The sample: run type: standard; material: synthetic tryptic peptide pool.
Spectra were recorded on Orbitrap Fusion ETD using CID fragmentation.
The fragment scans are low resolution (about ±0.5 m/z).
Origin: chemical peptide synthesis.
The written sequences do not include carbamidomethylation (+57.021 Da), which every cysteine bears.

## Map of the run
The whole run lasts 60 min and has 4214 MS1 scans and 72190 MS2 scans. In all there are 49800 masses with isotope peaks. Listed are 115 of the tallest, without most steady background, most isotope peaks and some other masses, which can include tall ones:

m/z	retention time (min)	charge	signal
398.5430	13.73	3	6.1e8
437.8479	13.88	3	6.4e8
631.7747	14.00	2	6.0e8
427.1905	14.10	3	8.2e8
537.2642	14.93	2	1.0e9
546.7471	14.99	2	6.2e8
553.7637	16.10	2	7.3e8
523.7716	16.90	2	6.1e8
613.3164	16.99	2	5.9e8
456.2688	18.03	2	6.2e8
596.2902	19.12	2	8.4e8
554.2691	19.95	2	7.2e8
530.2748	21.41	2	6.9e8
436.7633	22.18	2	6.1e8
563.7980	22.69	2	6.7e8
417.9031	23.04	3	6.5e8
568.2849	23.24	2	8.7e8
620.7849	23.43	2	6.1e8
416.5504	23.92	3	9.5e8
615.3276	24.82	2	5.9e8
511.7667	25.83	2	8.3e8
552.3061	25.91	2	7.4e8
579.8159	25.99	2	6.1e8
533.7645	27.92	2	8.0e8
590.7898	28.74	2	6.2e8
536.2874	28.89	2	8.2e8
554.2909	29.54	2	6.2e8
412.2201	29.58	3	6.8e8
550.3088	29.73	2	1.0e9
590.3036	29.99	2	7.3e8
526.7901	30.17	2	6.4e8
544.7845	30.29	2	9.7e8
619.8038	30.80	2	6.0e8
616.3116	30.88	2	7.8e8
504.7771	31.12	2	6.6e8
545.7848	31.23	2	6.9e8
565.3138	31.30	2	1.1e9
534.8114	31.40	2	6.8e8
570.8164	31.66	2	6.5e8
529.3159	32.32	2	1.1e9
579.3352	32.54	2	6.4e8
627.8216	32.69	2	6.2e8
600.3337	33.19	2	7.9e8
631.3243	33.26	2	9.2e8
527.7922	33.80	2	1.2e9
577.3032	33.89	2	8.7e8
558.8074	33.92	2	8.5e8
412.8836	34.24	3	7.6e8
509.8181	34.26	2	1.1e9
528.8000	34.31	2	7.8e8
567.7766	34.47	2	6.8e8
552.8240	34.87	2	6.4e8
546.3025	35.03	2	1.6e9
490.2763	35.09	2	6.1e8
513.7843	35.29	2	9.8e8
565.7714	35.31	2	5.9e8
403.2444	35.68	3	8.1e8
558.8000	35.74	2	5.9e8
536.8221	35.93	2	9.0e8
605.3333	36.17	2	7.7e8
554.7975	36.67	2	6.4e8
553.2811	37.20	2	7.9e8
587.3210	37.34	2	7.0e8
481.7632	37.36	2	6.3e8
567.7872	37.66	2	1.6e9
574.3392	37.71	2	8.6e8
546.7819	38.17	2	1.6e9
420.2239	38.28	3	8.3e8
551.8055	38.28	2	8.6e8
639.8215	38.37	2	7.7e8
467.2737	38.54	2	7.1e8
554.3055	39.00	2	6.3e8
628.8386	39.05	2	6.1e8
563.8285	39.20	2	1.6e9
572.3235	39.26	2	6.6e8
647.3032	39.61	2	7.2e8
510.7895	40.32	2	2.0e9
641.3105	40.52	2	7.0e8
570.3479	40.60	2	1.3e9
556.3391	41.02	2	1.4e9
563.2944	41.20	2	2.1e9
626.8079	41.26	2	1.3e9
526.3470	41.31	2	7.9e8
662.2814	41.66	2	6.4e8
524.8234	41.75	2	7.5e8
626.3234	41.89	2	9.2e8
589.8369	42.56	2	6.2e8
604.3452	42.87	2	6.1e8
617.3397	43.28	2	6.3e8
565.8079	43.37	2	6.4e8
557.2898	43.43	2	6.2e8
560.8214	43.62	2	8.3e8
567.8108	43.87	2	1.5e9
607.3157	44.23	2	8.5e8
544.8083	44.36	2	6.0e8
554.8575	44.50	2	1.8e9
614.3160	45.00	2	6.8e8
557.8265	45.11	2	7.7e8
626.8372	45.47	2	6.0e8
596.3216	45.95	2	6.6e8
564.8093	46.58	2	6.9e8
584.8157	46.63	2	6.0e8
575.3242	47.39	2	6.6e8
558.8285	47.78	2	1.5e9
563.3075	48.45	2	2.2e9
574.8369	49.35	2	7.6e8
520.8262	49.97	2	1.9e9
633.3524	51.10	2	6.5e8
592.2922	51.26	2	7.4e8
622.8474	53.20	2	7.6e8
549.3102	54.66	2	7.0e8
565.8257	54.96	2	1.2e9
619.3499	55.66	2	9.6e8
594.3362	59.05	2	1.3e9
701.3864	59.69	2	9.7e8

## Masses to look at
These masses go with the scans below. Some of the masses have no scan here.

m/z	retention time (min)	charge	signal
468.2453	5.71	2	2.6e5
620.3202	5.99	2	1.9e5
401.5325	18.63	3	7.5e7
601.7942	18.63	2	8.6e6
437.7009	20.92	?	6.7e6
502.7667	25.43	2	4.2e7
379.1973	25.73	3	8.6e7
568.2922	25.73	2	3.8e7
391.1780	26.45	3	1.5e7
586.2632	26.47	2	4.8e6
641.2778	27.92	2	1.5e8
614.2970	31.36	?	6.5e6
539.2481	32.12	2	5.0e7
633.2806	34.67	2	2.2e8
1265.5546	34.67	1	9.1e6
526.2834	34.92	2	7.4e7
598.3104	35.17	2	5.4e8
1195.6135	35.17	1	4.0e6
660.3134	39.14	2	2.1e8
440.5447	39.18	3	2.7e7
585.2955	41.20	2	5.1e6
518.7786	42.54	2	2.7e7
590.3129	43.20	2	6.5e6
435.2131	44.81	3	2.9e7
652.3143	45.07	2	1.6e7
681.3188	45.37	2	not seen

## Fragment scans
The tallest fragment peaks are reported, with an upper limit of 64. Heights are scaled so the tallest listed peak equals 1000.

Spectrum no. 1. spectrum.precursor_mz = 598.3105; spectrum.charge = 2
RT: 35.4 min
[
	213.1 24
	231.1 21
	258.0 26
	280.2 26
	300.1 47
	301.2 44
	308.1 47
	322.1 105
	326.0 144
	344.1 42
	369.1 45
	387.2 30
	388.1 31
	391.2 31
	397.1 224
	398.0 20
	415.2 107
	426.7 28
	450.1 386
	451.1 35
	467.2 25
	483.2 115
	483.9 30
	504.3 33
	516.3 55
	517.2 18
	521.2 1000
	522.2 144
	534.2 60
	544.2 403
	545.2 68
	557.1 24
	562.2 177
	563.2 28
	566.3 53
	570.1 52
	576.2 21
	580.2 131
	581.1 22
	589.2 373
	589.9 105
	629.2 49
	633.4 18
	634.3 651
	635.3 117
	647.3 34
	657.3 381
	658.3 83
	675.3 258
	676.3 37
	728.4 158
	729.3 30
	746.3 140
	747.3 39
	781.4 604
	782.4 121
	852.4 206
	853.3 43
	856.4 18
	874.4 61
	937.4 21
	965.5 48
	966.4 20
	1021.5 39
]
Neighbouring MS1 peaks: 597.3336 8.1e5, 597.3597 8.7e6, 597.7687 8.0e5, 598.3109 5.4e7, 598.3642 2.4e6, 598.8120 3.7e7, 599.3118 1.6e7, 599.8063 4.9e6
Call: ETLAFIAQM(ox)R, probability 0.99
Assignments:
322.1: y2+
450.1: y3+
521.2: y4+
634.3: y5+
781.4: y6+
391.2: y6++
852.4: y7+
426.7: y7++
965.5: y8+
483.2: y8++
231.1: b2+
344.1: b3+
415.2: b4+
562.2: b5+
675.3: b6+
746.3: b7+
874.4: b8+
1021.5: b9+
213.1: b2-H2O+
326.0: b3-H2O+
397.1: b4-H2O+
544.2: b5-H2O+
657.3: b6-H2O+
728.4: b7-H2O+
856.4: b8-H2O+
387.2: a4+
647.3: a6+
589.2: parent-H2O++
398.0: b4-H2O+ 13C
451.1: y3+ 13C
522.2: y4+ 13C
545.2: b5-H2O+ 13C
563.2: b5+ 13C
635.3: y5+ 13C
658.3: b6-H2O+ 13C
676.3: b6+ 13C
729.3: b7-H2O+ 13C
747.3: b7+ 13C
782.4: y6+ 13C
853.3: y7+ 13C
966.4: y8+ 13C

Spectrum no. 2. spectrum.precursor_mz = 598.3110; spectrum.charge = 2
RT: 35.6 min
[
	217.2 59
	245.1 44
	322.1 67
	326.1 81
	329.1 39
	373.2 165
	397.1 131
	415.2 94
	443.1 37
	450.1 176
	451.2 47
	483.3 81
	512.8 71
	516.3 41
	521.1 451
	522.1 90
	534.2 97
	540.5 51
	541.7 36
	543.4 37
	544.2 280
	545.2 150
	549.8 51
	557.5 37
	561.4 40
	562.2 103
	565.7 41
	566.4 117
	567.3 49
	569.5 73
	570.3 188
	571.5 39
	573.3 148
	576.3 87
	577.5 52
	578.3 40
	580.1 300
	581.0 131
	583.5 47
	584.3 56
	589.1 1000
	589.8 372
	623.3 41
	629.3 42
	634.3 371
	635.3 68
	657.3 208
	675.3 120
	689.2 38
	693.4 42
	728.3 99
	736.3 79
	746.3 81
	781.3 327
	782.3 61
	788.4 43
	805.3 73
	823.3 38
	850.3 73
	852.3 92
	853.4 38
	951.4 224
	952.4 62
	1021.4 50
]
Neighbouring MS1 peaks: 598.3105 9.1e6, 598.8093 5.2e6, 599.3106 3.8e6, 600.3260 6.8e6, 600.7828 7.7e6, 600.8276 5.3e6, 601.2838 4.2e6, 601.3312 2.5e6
Same precursor as scan 1 and at about the same time. Shared peaks include scan 1's b9+, y2+, y3+, y4+, y5+, y6+, y7+ and y8++.
Call: ETLAFIAQM(ox)R, probability 0.99
Assignments:
322.1: y2+
450.1: y3+
521.1: y4+
634.3: y5+
781.3: y6+
852.3: y7+
483.3: y8++
415.2: b4+
562.2: b5+
675.3: b6+
746.3: b7+
1021.4: b9+
326.1: b3-H2O+
397.1: b4-H2O+
544.2: b5-H2O+
657.3: b6-H2O+
728.3: b7-H2O+
534.2: a5+ or y9++
589.1: parent-H2O++
451.2: y3+ 13C
522.1: y4+ 13C
635.3: y5+ 13C
782.3: y6+ 13C
853.4: y7+ 13C

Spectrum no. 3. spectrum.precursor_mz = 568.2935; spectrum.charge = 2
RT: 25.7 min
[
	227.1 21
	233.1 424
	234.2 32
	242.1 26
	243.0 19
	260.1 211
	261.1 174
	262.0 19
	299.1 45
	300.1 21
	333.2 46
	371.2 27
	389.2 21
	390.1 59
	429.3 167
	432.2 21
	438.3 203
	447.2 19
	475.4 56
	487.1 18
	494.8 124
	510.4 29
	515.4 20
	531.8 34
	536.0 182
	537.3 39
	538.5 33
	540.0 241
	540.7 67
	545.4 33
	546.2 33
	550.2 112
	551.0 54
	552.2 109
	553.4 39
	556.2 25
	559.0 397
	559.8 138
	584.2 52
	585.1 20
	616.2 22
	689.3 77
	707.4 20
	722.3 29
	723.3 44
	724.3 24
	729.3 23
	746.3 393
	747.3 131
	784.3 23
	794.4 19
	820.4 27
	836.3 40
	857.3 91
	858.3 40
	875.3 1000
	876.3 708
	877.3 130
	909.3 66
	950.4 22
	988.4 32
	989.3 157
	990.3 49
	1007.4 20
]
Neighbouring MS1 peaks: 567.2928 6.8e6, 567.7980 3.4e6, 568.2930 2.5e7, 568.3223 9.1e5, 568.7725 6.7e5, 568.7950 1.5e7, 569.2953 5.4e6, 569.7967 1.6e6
Call: FIEGHYELK, probability 0.99
Assignments:
260.1: y2+
389.2: y3+
552.2: y4+
689.3: y5+
746.3: y6+
875.3: y7+
438.3: y7++
988.4: y8+
494.8: y8++
261.1: b2+
390.1: b3+
447.2: b4+
584.2: b5+
747.3: b6+
989.3: b8+
242.1: y2-H2O+
371.2: y3-H2O+
857.3: y7-H2O+
233.1: a2+
556.2: a5+
559.0: parent-H2O++
585.1: b5+ 13C
990.3: b8+ 13C

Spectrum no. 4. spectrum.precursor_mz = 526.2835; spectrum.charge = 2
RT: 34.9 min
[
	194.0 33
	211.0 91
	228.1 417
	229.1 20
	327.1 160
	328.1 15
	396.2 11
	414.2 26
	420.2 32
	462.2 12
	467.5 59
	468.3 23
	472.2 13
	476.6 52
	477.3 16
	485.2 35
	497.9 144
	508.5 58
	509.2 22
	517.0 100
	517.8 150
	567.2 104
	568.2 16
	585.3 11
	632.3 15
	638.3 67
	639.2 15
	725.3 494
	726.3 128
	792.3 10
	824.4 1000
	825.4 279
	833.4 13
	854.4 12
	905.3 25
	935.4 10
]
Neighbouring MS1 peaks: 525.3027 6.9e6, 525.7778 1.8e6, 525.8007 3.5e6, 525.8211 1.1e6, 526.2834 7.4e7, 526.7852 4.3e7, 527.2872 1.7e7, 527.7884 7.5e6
Call: VQVSAFCLK, probability 0.99
Assignments:
420.2: y3+
567.2: y4+
638.3: y5+
725.3: y6+
824.4: y7+
476.6: y8++
228.1: b2+
327.1: b3+
414.2: b4+
485.2: b5+
905.3: b8+
211.0: b2-NH3+
396.2: b4-H2O+
517.0: parent-H2O++
568.2: y4+ 13C
639.2: y5+ 13C
726.3: y6+ 13C
825.4: y7+ 13C

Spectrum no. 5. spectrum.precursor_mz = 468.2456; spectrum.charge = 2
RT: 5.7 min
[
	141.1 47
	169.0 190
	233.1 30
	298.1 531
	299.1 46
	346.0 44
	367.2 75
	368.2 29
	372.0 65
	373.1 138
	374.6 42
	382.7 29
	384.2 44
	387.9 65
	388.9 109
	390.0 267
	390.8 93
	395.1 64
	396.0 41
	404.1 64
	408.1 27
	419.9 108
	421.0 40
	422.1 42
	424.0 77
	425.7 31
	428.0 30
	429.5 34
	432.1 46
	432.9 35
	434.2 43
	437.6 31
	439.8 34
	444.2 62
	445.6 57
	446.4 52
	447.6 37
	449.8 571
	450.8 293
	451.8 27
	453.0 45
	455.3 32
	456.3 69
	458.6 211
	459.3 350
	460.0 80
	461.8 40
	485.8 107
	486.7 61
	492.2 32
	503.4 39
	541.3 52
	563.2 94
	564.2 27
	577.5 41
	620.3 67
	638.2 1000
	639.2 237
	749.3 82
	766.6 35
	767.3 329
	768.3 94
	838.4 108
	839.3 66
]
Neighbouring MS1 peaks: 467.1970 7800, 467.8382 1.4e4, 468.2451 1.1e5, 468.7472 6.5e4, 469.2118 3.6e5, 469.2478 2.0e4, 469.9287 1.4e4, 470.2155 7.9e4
Call: PAEPPAPEK, probability 0.99
Assignments:
373.1: y3+
444.2: y4+
541.3: y5+
638.2: y6+
767.3: y7+
838.4: y8+
419.9: y8++
169.0: b2+
298.1: b3+
395.1: b4+
492.2: b5+
563.2: b6+
620.3: y6-H2O+
749.3: y7-H2O+
141.1: a2+
459.3: parent-H2O++
564.2: b6+ 13C
639.2: y6+ 13C
768.3: y7+ 13C
839.3: y8+ 13C

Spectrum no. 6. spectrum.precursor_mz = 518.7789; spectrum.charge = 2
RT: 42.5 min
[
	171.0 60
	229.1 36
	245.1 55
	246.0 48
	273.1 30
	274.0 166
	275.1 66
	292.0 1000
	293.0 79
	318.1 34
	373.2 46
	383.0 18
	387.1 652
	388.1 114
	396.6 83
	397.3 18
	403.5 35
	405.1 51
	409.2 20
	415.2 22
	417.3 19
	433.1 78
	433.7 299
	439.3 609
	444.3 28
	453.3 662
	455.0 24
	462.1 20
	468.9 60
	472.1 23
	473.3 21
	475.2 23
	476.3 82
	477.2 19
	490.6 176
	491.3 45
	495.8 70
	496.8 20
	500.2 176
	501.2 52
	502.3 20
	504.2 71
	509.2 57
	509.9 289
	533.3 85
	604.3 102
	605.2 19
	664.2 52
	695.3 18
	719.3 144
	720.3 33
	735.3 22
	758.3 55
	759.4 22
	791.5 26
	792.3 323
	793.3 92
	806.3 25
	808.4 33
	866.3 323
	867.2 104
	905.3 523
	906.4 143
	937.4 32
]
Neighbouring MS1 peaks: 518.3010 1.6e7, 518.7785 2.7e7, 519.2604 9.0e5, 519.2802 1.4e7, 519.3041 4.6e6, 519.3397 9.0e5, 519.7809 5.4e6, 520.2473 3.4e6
Call: VAFDACKLL, probability 0.99
Assignments:
245.1: y2+
373.2: y3+
533.3: y4+
604.3: y5+
719.3: y6+
866.3: y7+
433.7: y7++
937.4: y8+
171.0: b2+
318.1: b3+
433.1: b4+
504.2: b5+
664.2: b6+
792.3: b7+
396.6: b7++
905.3: b8+
453.3: b8++
415.2: b4-H2O+
405.1: a4+
509.9: parent-H2O++
605.2: y5+ 13C
720.3: y6+ 13C
793.3: b7+ 13C
867.2: y7+ 13C
906.4: b8+ 13C

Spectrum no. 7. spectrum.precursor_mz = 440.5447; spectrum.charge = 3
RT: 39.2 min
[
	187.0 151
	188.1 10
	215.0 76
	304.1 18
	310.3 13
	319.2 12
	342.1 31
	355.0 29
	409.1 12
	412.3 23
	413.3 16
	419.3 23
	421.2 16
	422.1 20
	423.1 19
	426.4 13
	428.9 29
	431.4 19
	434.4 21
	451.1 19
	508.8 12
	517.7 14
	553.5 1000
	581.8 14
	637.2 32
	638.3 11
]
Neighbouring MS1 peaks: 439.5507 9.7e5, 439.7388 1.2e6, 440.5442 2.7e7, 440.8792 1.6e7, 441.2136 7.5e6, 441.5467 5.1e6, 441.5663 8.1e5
Call: DVAHLM(ox)WFER, probability 0.99
Assignments:
637.2: y4+
553.5: y8++
215.0: b2+
342.1: b6++
187.0: a2+
638.3: y4+ 13C

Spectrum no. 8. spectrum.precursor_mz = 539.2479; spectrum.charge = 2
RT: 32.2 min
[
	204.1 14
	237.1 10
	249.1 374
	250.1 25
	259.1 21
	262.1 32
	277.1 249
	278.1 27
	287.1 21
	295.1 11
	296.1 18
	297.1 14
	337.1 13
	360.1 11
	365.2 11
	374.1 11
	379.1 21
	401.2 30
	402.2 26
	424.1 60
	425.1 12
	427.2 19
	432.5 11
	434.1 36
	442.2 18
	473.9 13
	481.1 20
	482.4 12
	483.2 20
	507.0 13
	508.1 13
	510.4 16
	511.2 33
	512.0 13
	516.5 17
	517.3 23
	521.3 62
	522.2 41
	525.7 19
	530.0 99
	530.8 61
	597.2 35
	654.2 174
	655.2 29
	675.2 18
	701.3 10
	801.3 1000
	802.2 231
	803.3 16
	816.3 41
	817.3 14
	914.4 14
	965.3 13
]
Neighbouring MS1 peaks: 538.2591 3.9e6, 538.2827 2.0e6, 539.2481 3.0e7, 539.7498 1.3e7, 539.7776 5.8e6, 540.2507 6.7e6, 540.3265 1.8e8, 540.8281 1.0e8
Call: YIFGGYDDK, probability 0.99
Assignments:
262.1: y2+
597.2: y5+
654.2: y6+
801.3: y7+
401.2: y7++
277.1: b2+
424.1: b3+
816.3: b7+
259.1: b2-H2O+
249.1: a2+
530.0: parent-H2O++
425.1: b3+ 13C
655.2: y6+ 13C
802.2: y7+ 13C
817.3: b7+ 13C

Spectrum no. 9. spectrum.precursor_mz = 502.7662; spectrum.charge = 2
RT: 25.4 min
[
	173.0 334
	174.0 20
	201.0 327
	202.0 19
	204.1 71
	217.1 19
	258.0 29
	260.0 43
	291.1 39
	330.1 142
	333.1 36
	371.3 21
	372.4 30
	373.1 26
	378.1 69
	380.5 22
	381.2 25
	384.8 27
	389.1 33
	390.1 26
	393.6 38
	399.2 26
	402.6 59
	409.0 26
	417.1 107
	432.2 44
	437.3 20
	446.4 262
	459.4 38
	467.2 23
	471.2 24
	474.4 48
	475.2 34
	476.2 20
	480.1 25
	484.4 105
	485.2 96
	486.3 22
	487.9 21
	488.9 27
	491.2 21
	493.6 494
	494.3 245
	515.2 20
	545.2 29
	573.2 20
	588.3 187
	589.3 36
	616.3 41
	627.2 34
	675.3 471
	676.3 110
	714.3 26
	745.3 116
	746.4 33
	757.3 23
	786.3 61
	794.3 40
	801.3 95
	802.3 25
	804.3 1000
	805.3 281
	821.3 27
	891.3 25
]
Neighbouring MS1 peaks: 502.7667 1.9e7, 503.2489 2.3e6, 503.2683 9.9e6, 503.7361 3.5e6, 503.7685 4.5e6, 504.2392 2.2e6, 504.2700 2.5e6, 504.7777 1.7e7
Call: SLESPLSSGK, probability 0.99
Assignments:
204.1: y2+
291.1: y3+
378.1: y4+
491.2: y5+
588.3: y6+
675.3: y7+
804.3: y8+
402.6: y8++
201.0: b2+
330.1: b3+
417.1: b4+
627.2: b6+
714.3: b7+
801.3: b8+
786.3: y8-H2O+
399.2: b4-H2O+
173.0: a2+
389.1: a4+
493.6: parent-H2O++
589.3: y6+ 13C
676.3: y7+ 13C
802.3: b8+ 13C
805.3: y8+ 13C

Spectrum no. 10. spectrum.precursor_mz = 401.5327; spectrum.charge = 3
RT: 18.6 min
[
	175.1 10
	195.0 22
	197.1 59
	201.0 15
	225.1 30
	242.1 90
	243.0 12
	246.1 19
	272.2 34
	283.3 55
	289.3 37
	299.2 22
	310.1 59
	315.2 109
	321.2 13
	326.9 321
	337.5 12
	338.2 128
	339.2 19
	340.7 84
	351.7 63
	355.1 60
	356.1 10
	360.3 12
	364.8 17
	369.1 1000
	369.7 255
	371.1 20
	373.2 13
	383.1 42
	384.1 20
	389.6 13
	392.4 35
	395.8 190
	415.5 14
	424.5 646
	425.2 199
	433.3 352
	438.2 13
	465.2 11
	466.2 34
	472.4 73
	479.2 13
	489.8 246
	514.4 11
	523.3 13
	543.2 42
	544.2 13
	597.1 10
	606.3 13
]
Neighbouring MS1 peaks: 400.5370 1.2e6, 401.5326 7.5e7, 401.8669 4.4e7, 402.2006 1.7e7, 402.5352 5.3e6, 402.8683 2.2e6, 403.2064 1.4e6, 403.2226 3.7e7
Call: (pyro)-QLLQGHCHAR, probability 0.99
Assignments:
383.1: y3+
543.2: y4+
272.2: y4++
340.7: y5++
369.1: y6++
433.3: y7++
489.8: y8++
326.9: y8+++
225.1: b2+
338.2: b3+
466.2: b4+
197.1: a2+
310.1: a3+
395.8: parent-H2O+++
544.2: y4+ 13C

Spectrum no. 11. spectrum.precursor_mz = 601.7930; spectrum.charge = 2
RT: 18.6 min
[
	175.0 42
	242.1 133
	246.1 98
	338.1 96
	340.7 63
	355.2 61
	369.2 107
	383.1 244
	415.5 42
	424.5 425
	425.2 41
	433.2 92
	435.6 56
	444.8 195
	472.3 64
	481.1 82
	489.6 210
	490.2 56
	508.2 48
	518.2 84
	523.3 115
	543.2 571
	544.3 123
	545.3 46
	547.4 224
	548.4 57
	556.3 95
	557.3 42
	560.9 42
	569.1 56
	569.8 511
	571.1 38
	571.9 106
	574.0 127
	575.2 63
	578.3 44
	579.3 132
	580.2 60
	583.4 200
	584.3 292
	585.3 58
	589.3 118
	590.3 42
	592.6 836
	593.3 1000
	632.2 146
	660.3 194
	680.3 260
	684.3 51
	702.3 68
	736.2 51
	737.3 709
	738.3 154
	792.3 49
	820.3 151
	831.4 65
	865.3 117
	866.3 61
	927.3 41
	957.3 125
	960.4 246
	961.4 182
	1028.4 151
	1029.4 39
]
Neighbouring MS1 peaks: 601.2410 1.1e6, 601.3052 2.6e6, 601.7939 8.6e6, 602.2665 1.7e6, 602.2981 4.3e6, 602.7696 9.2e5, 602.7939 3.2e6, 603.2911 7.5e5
The same neutral mass as scan 10, at another charge and at about the same time. The peaks in common include that scan's b3+, y3+, y4+, y5++, y6++, y7++ and y8++.
Call: (pyro)-QLLQGHCHAR, probability 0.98
Assignments:
175.0: y1+
246.1: y2+
383.1: y3+
543.2: y4+
680.3: y5+
340.7: y5++
737.3: y6+
369.2: y6++
865.3: y7+
433.2: y7++
489.6: y8++
338.1: b3+
523.3: b5+
660.3: b6+
820.3: b7+
957.3: b8+
1028.4: b9+
960.4: y8-H2O+
592.6: parent-H2O++
544.3: y4+ 13C
738.3: y6+ 13C
866.3: y7+ 13C
1029.4: b9+ 13C

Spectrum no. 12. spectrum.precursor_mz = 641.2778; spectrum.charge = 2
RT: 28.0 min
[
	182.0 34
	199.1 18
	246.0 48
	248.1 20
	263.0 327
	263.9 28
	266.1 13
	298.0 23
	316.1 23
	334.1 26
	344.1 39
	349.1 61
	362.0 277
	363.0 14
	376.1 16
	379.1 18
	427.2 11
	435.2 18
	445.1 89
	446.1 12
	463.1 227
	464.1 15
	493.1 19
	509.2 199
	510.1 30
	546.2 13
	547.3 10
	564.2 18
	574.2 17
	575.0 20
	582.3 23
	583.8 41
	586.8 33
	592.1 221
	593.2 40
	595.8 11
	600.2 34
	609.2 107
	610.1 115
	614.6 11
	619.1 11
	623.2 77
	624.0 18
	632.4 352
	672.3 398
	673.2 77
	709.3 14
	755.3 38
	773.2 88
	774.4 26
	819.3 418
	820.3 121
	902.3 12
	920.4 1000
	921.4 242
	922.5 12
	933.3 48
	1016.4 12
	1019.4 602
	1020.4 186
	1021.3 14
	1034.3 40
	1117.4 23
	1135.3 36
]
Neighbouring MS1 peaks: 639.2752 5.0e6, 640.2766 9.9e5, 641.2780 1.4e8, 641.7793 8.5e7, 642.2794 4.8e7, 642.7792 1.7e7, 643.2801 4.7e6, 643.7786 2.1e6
Call: DM(ox)VTFYCTTK, probability 0.99
Assignments:
248.1: y2+
349.1: y3+
509.2: y4+
672.3: y5+
819.3: y6+
920.4: y7+
1019.4: y8+
583.8: y9++
263.0: b2+
362.0: b3+
463.1: b4+
610.1: b5+
773.2: b6+
933.3: b7+
1034.3: b8+
1135.3: b9+
246.0: b2-NH3+
344.1: b3-H2O+
445.1: b4-H2O+
592.1: b5-H2O+
755.3: b6-H2O+
1117.4: b9-H2O+
334.1: a3+
632.4: parent-H2O++
363.0: b3+ 13C
446.1: b4-H2O+ 13C
464.1: b4+ 13C
510.1: y4+ 13C
673.2: y5+ 13C
774.4: b6+ 13C
820.3: y6+ 13C
921.4: y7+ 13C
1020.4: y8+ 13C

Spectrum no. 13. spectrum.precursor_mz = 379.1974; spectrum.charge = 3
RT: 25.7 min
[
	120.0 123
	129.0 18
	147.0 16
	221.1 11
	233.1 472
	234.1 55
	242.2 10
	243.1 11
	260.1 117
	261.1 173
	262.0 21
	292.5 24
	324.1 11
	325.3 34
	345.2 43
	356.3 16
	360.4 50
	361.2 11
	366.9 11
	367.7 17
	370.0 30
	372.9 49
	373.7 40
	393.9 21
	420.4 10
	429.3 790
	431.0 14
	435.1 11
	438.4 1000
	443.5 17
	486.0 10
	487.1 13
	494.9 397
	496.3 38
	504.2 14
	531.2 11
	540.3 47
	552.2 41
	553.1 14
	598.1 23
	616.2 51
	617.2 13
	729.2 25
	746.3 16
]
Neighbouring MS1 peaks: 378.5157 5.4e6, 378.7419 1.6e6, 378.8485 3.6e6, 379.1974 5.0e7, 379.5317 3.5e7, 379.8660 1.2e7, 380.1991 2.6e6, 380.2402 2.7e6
The same neutral mass as scan 3, at another charge and at about the same time. Shared peaks include scan 3's b2+, y2+, y4+, y7++ and y8++.
Call: FIEGHYELK, probability 0.99
Assignments:
260.1: y2+
552.2: y4+
345.2: y5++
373.7: y6++
438.4: y7++
494.9: y8++
261.1: b2+
233.1: a2+
120.0: Imm-F
553.1: y4+ 13C

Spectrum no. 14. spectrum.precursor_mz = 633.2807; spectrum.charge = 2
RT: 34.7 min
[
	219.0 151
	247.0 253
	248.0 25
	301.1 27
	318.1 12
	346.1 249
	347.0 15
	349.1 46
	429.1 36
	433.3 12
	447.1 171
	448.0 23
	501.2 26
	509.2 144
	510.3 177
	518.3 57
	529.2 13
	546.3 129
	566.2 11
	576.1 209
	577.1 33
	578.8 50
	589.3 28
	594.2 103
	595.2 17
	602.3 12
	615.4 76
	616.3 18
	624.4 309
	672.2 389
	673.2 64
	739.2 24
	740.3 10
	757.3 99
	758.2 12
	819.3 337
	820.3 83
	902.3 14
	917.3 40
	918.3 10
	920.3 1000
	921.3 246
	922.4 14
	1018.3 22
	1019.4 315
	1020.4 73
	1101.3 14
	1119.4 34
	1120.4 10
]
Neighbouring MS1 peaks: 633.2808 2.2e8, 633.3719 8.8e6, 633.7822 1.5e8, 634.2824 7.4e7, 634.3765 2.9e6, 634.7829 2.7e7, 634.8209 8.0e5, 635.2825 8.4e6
Relative to scan 12, this peptide measures about 15.99 Da lighter. The peaks in common include scan 12's y3+, y4+, y5+, y6+, y7+ and y8+. Moved by the same mass: scan 12's b2+ to 247.0, b3+ to 346.1, b4+ to 447.1, b5+ to 594.2, b6+ to 757.3.
Call: DMVTFYCTTK, probability 0.99
Assignments:
349.1: y3+
509.2: y4+
672.2: y5+
819.3: y6+
920.3: y7+
1019.4: y8+
510.3: y8++
247.0: b2+
346.1: b3+
447.1: b4+
594.2: b5+
757.3: b6+
917.3: b7+
1018.3: b8+
1119.4: b9+
902.3: y7-H2O+
501.2: y8-H2O++
429.1: b4-H2O+
739.2: b6-H2O+
1101.3: b9-H2O+
219.0: a2+
318.1: a3+
576.1: b5-H2O+ or y9++
624.4: parent-H2O++
448.0: b4+ 13C
595.2: b5+ 13C
673.2: y5+ 13C
758.2: b6+ 13C
820.3: y6+ 13C
918.3: b7+ 13C
921.3: y7+ 13C
1020.4: y8+ 13C
1120.4: b9+ 13C

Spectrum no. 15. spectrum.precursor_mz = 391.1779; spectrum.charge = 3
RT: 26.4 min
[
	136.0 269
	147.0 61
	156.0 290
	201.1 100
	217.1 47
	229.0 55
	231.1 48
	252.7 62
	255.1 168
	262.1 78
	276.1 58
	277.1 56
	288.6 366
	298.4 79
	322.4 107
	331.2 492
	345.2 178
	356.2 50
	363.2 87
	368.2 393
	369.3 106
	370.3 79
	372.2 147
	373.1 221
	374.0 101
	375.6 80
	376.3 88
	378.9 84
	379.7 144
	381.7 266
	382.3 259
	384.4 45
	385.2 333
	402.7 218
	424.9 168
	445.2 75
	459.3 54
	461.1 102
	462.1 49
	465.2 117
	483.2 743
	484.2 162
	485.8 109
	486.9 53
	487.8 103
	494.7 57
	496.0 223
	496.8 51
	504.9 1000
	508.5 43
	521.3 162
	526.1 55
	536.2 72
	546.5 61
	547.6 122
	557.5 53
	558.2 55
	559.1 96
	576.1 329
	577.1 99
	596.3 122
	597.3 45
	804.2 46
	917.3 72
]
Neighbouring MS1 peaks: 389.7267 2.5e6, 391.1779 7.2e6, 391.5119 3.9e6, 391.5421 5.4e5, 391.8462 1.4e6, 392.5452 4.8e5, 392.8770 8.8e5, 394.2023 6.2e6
Call: YCHDLDIVH, probability 0.99
Assignments:
156.0: y1+
255.1: y2+
368.2: y3+
483.2: y4+
596.3: y5+
356.2: y6++
424.9: y7++
504.9: y8++
461.1: b3+
231.1: b3++
576.1: b4+
288.6: b4++
345.2: b5++
804.2: b6+
402.7: b6++
917.3: b7+
459.3: b7++
465.2: y4-H2O+
558.2: b4-H2O+
385.2: parent-H2O+++
136.0: Imm-Y
369.3: y3+ 13C
484.2: y4+ 13C
577.1: b4+ 13C
597.3: y5+ 13C

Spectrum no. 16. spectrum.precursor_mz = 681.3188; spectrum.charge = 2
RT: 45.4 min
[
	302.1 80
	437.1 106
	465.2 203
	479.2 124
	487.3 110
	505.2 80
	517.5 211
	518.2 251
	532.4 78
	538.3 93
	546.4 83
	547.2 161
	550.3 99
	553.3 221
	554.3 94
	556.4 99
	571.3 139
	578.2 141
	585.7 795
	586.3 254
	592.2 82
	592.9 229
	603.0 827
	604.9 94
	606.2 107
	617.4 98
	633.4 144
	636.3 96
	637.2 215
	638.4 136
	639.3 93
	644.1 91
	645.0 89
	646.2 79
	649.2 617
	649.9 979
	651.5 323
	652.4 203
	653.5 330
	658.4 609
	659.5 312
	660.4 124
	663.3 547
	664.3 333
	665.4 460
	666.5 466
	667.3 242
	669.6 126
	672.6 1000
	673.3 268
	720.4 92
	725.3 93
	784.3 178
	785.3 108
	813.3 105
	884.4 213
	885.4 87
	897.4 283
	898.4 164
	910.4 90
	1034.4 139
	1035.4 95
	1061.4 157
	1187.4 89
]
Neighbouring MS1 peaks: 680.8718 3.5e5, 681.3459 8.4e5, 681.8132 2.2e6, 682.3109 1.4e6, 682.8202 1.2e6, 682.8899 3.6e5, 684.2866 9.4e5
Call: (ac)-DVAHLM(ox)WFER, probability 0.70
Assignments:
637.2: y4+
784.3: y5+
897.4: y6+
1034.4: y7+
553.3: y8++
603.0: y9++
465.2: b4+
578.2: b5+
725.3: b6+
1187.4: b9+
437.1: a4+
672.6: parent-H2O++
785.3: y5+ 13C
898.4: y6+ 13C
1035.4: y7+ 13C

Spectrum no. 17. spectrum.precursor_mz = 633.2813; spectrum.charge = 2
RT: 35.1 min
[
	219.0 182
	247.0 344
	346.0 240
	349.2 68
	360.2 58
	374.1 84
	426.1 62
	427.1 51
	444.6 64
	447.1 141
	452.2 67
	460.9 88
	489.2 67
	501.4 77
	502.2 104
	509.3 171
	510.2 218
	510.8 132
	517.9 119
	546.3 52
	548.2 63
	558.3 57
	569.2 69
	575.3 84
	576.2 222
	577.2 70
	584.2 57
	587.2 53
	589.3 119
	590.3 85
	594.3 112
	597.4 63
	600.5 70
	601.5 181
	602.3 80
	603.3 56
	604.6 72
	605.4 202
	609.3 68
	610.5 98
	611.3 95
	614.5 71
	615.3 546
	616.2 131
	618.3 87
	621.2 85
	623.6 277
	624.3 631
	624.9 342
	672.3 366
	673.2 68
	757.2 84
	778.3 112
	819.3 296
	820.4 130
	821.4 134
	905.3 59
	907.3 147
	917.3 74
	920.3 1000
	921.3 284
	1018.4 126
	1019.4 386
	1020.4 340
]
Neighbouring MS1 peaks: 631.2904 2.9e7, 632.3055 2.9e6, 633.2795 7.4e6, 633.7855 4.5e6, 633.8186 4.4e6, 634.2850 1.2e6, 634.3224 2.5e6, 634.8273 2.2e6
The same precursor as scan 14 and at about the same time. Shared peaks include scan 14's b8+, y3+, y4+, y5+, y6+, y7+, y8+ and y8++.
Call: DMVTFYCTTK, probability 0.99
Assignments:
349.2: y3+
509.3: y4+
672.3: y5+
819.3: y6+
920.3: y7+
460.9: y7++
1019.4: y8+
510.2: y8++
247.0: b2+
346.0: b3+
447.1: b4+
594.3: b5+
757.2: b6+
917.3: b7+
1018.4: b8+
576.2: b5-H2O+
219.0: a2+
624.3: parent-H2O++
577.2: b5-H2O+ 13C
673.2: y5+ 13C
820.4: y6+ 13C
921.3: y7+ 13C

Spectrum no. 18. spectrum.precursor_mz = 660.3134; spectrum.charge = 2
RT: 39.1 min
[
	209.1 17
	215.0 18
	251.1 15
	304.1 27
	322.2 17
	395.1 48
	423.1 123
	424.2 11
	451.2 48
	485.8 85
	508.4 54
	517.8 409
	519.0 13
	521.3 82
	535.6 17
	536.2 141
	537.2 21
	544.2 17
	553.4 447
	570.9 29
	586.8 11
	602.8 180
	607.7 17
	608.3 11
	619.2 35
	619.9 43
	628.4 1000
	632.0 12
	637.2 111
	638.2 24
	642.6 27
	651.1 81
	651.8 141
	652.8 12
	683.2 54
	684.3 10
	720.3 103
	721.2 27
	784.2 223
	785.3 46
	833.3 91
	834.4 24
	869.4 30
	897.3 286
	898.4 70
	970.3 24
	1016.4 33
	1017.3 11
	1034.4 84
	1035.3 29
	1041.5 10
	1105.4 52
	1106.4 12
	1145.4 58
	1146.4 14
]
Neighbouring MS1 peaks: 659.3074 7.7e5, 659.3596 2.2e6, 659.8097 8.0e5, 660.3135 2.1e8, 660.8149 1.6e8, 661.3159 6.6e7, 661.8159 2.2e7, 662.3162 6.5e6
Same neutral mass as scan 7, in a different charge state and at about the same time. Recurring here: scan 7's b2+, y4+ and y8++.
Call: DVAHLM(ox)WFER, probability 0.99
Assignments:
304.1: y2+
451.2: y3+
637.2: y4+
784.2: y5+
897.3: y6+
1034.4: y7+
517.8: y7++
1105.4: y8+
553.4: y8++
602.8: y9++
215.0: b2+
423.1: b4+
536.2: b5+
683.2: b6+
869.4: b7+
1145.4: b9+
619.2: y4-H2O+
395.1: a4+
651.1: parent-H2O++
424.2: b4+ 13C
537.2: b5+ 13C
638.2: y4+ 13C
684.3: b6+ 13C
785.3: y5+ 13C
898.4: y6+ 13C
1035.3: y7+ 13C
1106.4: y8+ 13C
1146.4: b9+ 13C

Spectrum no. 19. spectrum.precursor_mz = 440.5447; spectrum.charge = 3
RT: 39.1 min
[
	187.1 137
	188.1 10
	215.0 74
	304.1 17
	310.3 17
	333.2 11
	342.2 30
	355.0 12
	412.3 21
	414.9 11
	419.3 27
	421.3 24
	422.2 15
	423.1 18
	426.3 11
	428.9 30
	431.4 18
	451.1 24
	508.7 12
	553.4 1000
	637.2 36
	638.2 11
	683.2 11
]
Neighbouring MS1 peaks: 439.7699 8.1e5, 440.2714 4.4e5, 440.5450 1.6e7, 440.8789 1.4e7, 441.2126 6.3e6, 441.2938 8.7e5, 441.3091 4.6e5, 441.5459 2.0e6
The same precursor as scan 7 and at about the same time. Shared peaks include that scan's b2+, b6++, y4+ and y8++.
Call: DVAHLM(ox)WFER, probability 0.99
Assignments:
451.1: y3+
637.2: y4+
553.4: y8++
215.0: b2+
683.2: b6+
342.2: b6++
187.1: a2+
638.2: y4+ 13C

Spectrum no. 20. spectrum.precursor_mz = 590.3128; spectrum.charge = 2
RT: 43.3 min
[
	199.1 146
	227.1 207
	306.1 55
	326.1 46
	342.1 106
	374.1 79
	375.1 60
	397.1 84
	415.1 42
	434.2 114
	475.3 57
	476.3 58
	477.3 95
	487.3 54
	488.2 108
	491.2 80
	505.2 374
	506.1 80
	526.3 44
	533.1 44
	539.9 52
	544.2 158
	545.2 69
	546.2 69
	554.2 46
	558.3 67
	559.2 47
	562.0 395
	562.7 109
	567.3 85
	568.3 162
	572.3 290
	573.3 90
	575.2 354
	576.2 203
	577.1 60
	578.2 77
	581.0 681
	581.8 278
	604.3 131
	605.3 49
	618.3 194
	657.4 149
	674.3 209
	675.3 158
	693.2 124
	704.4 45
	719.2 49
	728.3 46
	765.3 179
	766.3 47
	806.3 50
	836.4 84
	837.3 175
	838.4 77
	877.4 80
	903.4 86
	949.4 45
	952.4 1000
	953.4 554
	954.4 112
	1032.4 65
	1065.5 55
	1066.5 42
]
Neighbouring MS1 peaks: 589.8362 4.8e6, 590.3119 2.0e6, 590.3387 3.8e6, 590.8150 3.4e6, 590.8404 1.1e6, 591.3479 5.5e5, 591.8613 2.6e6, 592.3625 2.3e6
Relative to scan 1, this peptide measures about 16.00 Da lighter. The peaks in common include that scan's b4+ and b5+. Moved by the same mass: that scan's y2+ to 306.1, y3+ to 434.2, y4+ to 505.2, y5+ to 618.3, y6+ to 765.3.
Call: ETLAFIAQMR, probability 0.99
Assignments:
306.1: y2+
434.2: y3+
505.2: y4+
618.3: y5+
765.3: y6+
836.4: y7+
949.4: y8+
475.3: y8++
415.1: b4+
562.0: b5+
488.2: y4-NH3+
1032.4: y9-H2O+
326.1: b3-H2O+
397.1: b4-H2O+
544.2: b5-H2O+
657.4: b6-H2O+
728.3: b7-H2O+
581.0: parent-H2O++
506.1: y4+ 13C
545.2: b5-H2O+ 13C
766.3: y6+ 13C

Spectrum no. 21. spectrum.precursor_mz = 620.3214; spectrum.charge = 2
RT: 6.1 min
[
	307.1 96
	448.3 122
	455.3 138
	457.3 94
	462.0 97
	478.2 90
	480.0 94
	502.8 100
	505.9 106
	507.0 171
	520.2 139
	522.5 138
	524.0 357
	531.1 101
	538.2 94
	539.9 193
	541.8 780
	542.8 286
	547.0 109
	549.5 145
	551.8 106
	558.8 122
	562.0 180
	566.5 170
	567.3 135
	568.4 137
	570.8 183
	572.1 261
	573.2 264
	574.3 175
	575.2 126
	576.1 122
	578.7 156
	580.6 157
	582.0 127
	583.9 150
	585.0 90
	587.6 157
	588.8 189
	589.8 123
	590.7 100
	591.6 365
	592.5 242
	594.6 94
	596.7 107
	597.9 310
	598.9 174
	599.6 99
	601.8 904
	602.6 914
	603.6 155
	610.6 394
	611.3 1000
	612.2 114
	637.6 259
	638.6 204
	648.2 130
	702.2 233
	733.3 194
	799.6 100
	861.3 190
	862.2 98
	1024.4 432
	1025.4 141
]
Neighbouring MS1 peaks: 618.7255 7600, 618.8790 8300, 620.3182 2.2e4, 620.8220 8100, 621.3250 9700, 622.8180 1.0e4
Call: no peptide assigned

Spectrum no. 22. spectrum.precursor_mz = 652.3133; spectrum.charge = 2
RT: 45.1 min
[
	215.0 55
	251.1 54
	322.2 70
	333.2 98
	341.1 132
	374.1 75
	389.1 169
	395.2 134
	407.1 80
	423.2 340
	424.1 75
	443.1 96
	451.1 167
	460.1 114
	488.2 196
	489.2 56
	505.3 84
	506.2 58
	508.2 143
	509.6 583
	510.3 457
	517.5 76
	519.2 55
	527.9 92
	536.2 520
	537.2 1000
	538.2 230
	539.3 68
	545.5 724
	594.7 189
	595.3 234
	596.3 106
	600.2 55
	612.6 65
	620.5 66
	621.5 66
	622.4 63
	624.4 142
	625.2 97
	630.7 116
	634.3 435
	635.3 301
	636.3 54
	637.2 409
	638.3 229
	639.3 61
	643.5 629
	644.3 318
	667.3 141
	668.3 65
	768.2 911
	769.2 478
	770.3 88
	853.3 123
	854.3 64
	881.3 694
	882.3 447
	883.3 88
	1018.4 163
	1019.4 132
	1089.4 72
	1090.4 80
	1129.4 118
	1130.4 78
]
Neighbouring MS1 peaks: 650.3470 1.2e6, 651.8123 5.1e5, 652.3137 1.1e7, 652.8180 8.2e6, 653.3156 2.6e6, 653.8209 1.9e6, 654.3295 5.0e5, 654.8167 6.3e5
Against scan 18, the neutral mass is about 16.00 Da lighter. Shared peaks include that scan's b2+, b4+, b5+, y3+ and y4+. Moved by the same mass: scan 18's b6+ to 667.3, b7+ to 853.3, b9+ to 1129.4, y5+ to 768.2, y6+ to 881.3.
Call: DVAHLMWFER, probability 0.99
Assignments:
451.1: y3+
637.2: y4+
768.2: y5+
881.3: y6+
1018.4: y7+
509.6: y7++
1089.4: y8+
545.5: y8++
594.7: y9++
215.0: b2+
423.2: b4+
536.2: b5+
667.3: b6+
853.3: b7+
1129.4: b9+
519.2: b5-NH3+
395.2: a4+
508.2: a5+
643.5: parent-H2O++
424.1: b4+ 13C
668.3: b6+ 13C
769.2: y5+ 13C
854.3: b7+ 13C
882.3: y6+ 13C
1019.4: y7+ 13C
1130.4: b9+ 13C

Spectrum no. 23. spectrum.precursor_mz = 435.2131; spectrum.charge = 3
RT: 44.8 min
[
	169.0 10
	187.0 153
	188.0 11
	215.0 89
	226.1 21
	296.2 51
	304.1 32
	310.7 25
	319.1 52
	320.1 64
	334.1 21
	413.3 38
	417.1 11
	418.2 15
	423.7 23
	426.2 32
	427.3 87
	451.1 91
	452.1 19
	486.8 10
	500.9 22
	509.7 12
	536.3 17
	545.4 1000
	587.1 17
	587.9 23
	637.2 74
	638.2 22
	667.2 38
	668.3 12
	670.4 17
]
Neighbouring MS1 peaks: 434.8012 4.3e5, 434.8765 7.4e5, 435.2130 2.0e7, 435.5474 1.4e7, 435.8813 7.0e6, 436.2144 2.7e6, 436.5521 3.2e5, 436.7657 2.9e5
The same neutral mass as scan 22, at another charge and at about the same time. The peaks in common include that scan's b2+, b6+, y3+, y4+ and y8++.
Call: DVAHLMWFER, probability 0.99
Assignments:
304.1: y2+
451.1: y3+
226.1: y3++
637.2: y4+
319.1: y4++
545.4: y8++
215.0: b2+
667.2: b6+
334.1: b6++
427.3: b7++
187.0: a2+
452.1: y3+ 13C
638.2: y4+ 13C
668.3: b6+ 13C

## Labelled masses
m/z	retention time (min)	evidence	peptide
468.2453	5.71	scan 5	PAEPPAPEK
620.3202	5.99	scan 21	not assigned
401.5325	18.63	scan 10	(pyro)-QLLQGHCHAR
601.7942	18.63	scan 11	(pyro)-QLLQGHCHAR
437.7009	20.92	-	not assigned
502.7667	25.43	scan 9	SLESPLSSGK
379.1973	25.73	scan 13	FIEGHYELK
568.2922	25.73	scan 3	FIEGHYELK
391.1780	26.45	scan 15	YCHDLDIVH
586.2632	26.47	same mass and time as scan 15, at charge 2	YCHDLDIVH
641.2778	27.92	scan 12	DM(ox)VTFYCTTK
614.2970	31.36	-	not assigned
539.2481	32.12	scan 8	YIFGGYDDK
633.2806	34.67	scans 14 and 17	DMVTFYCTTK
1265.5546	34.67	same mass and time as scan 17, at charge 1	DMVTFYCTTK
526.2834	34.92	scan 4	VQVSAFCLK
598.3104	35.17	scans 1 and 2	ETLAFIAQM(ox)R
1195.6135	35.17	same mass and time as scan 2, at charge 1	ETLAFIAQM(ox)R
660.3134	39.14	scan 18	DVAHLM(ox)WFER
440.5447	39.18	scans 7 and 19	DVAHLM(ox)WFER
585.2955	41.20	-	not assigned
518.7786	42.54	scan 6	VAFDACKLL
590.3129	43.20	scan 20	ETLAFIAQMR
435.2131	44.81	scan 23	DVAHLMWFER
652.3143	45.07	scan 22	DVAHLMWFER
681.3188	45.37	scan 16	(ac)-DVAHLM(ox)WFER (uncertain)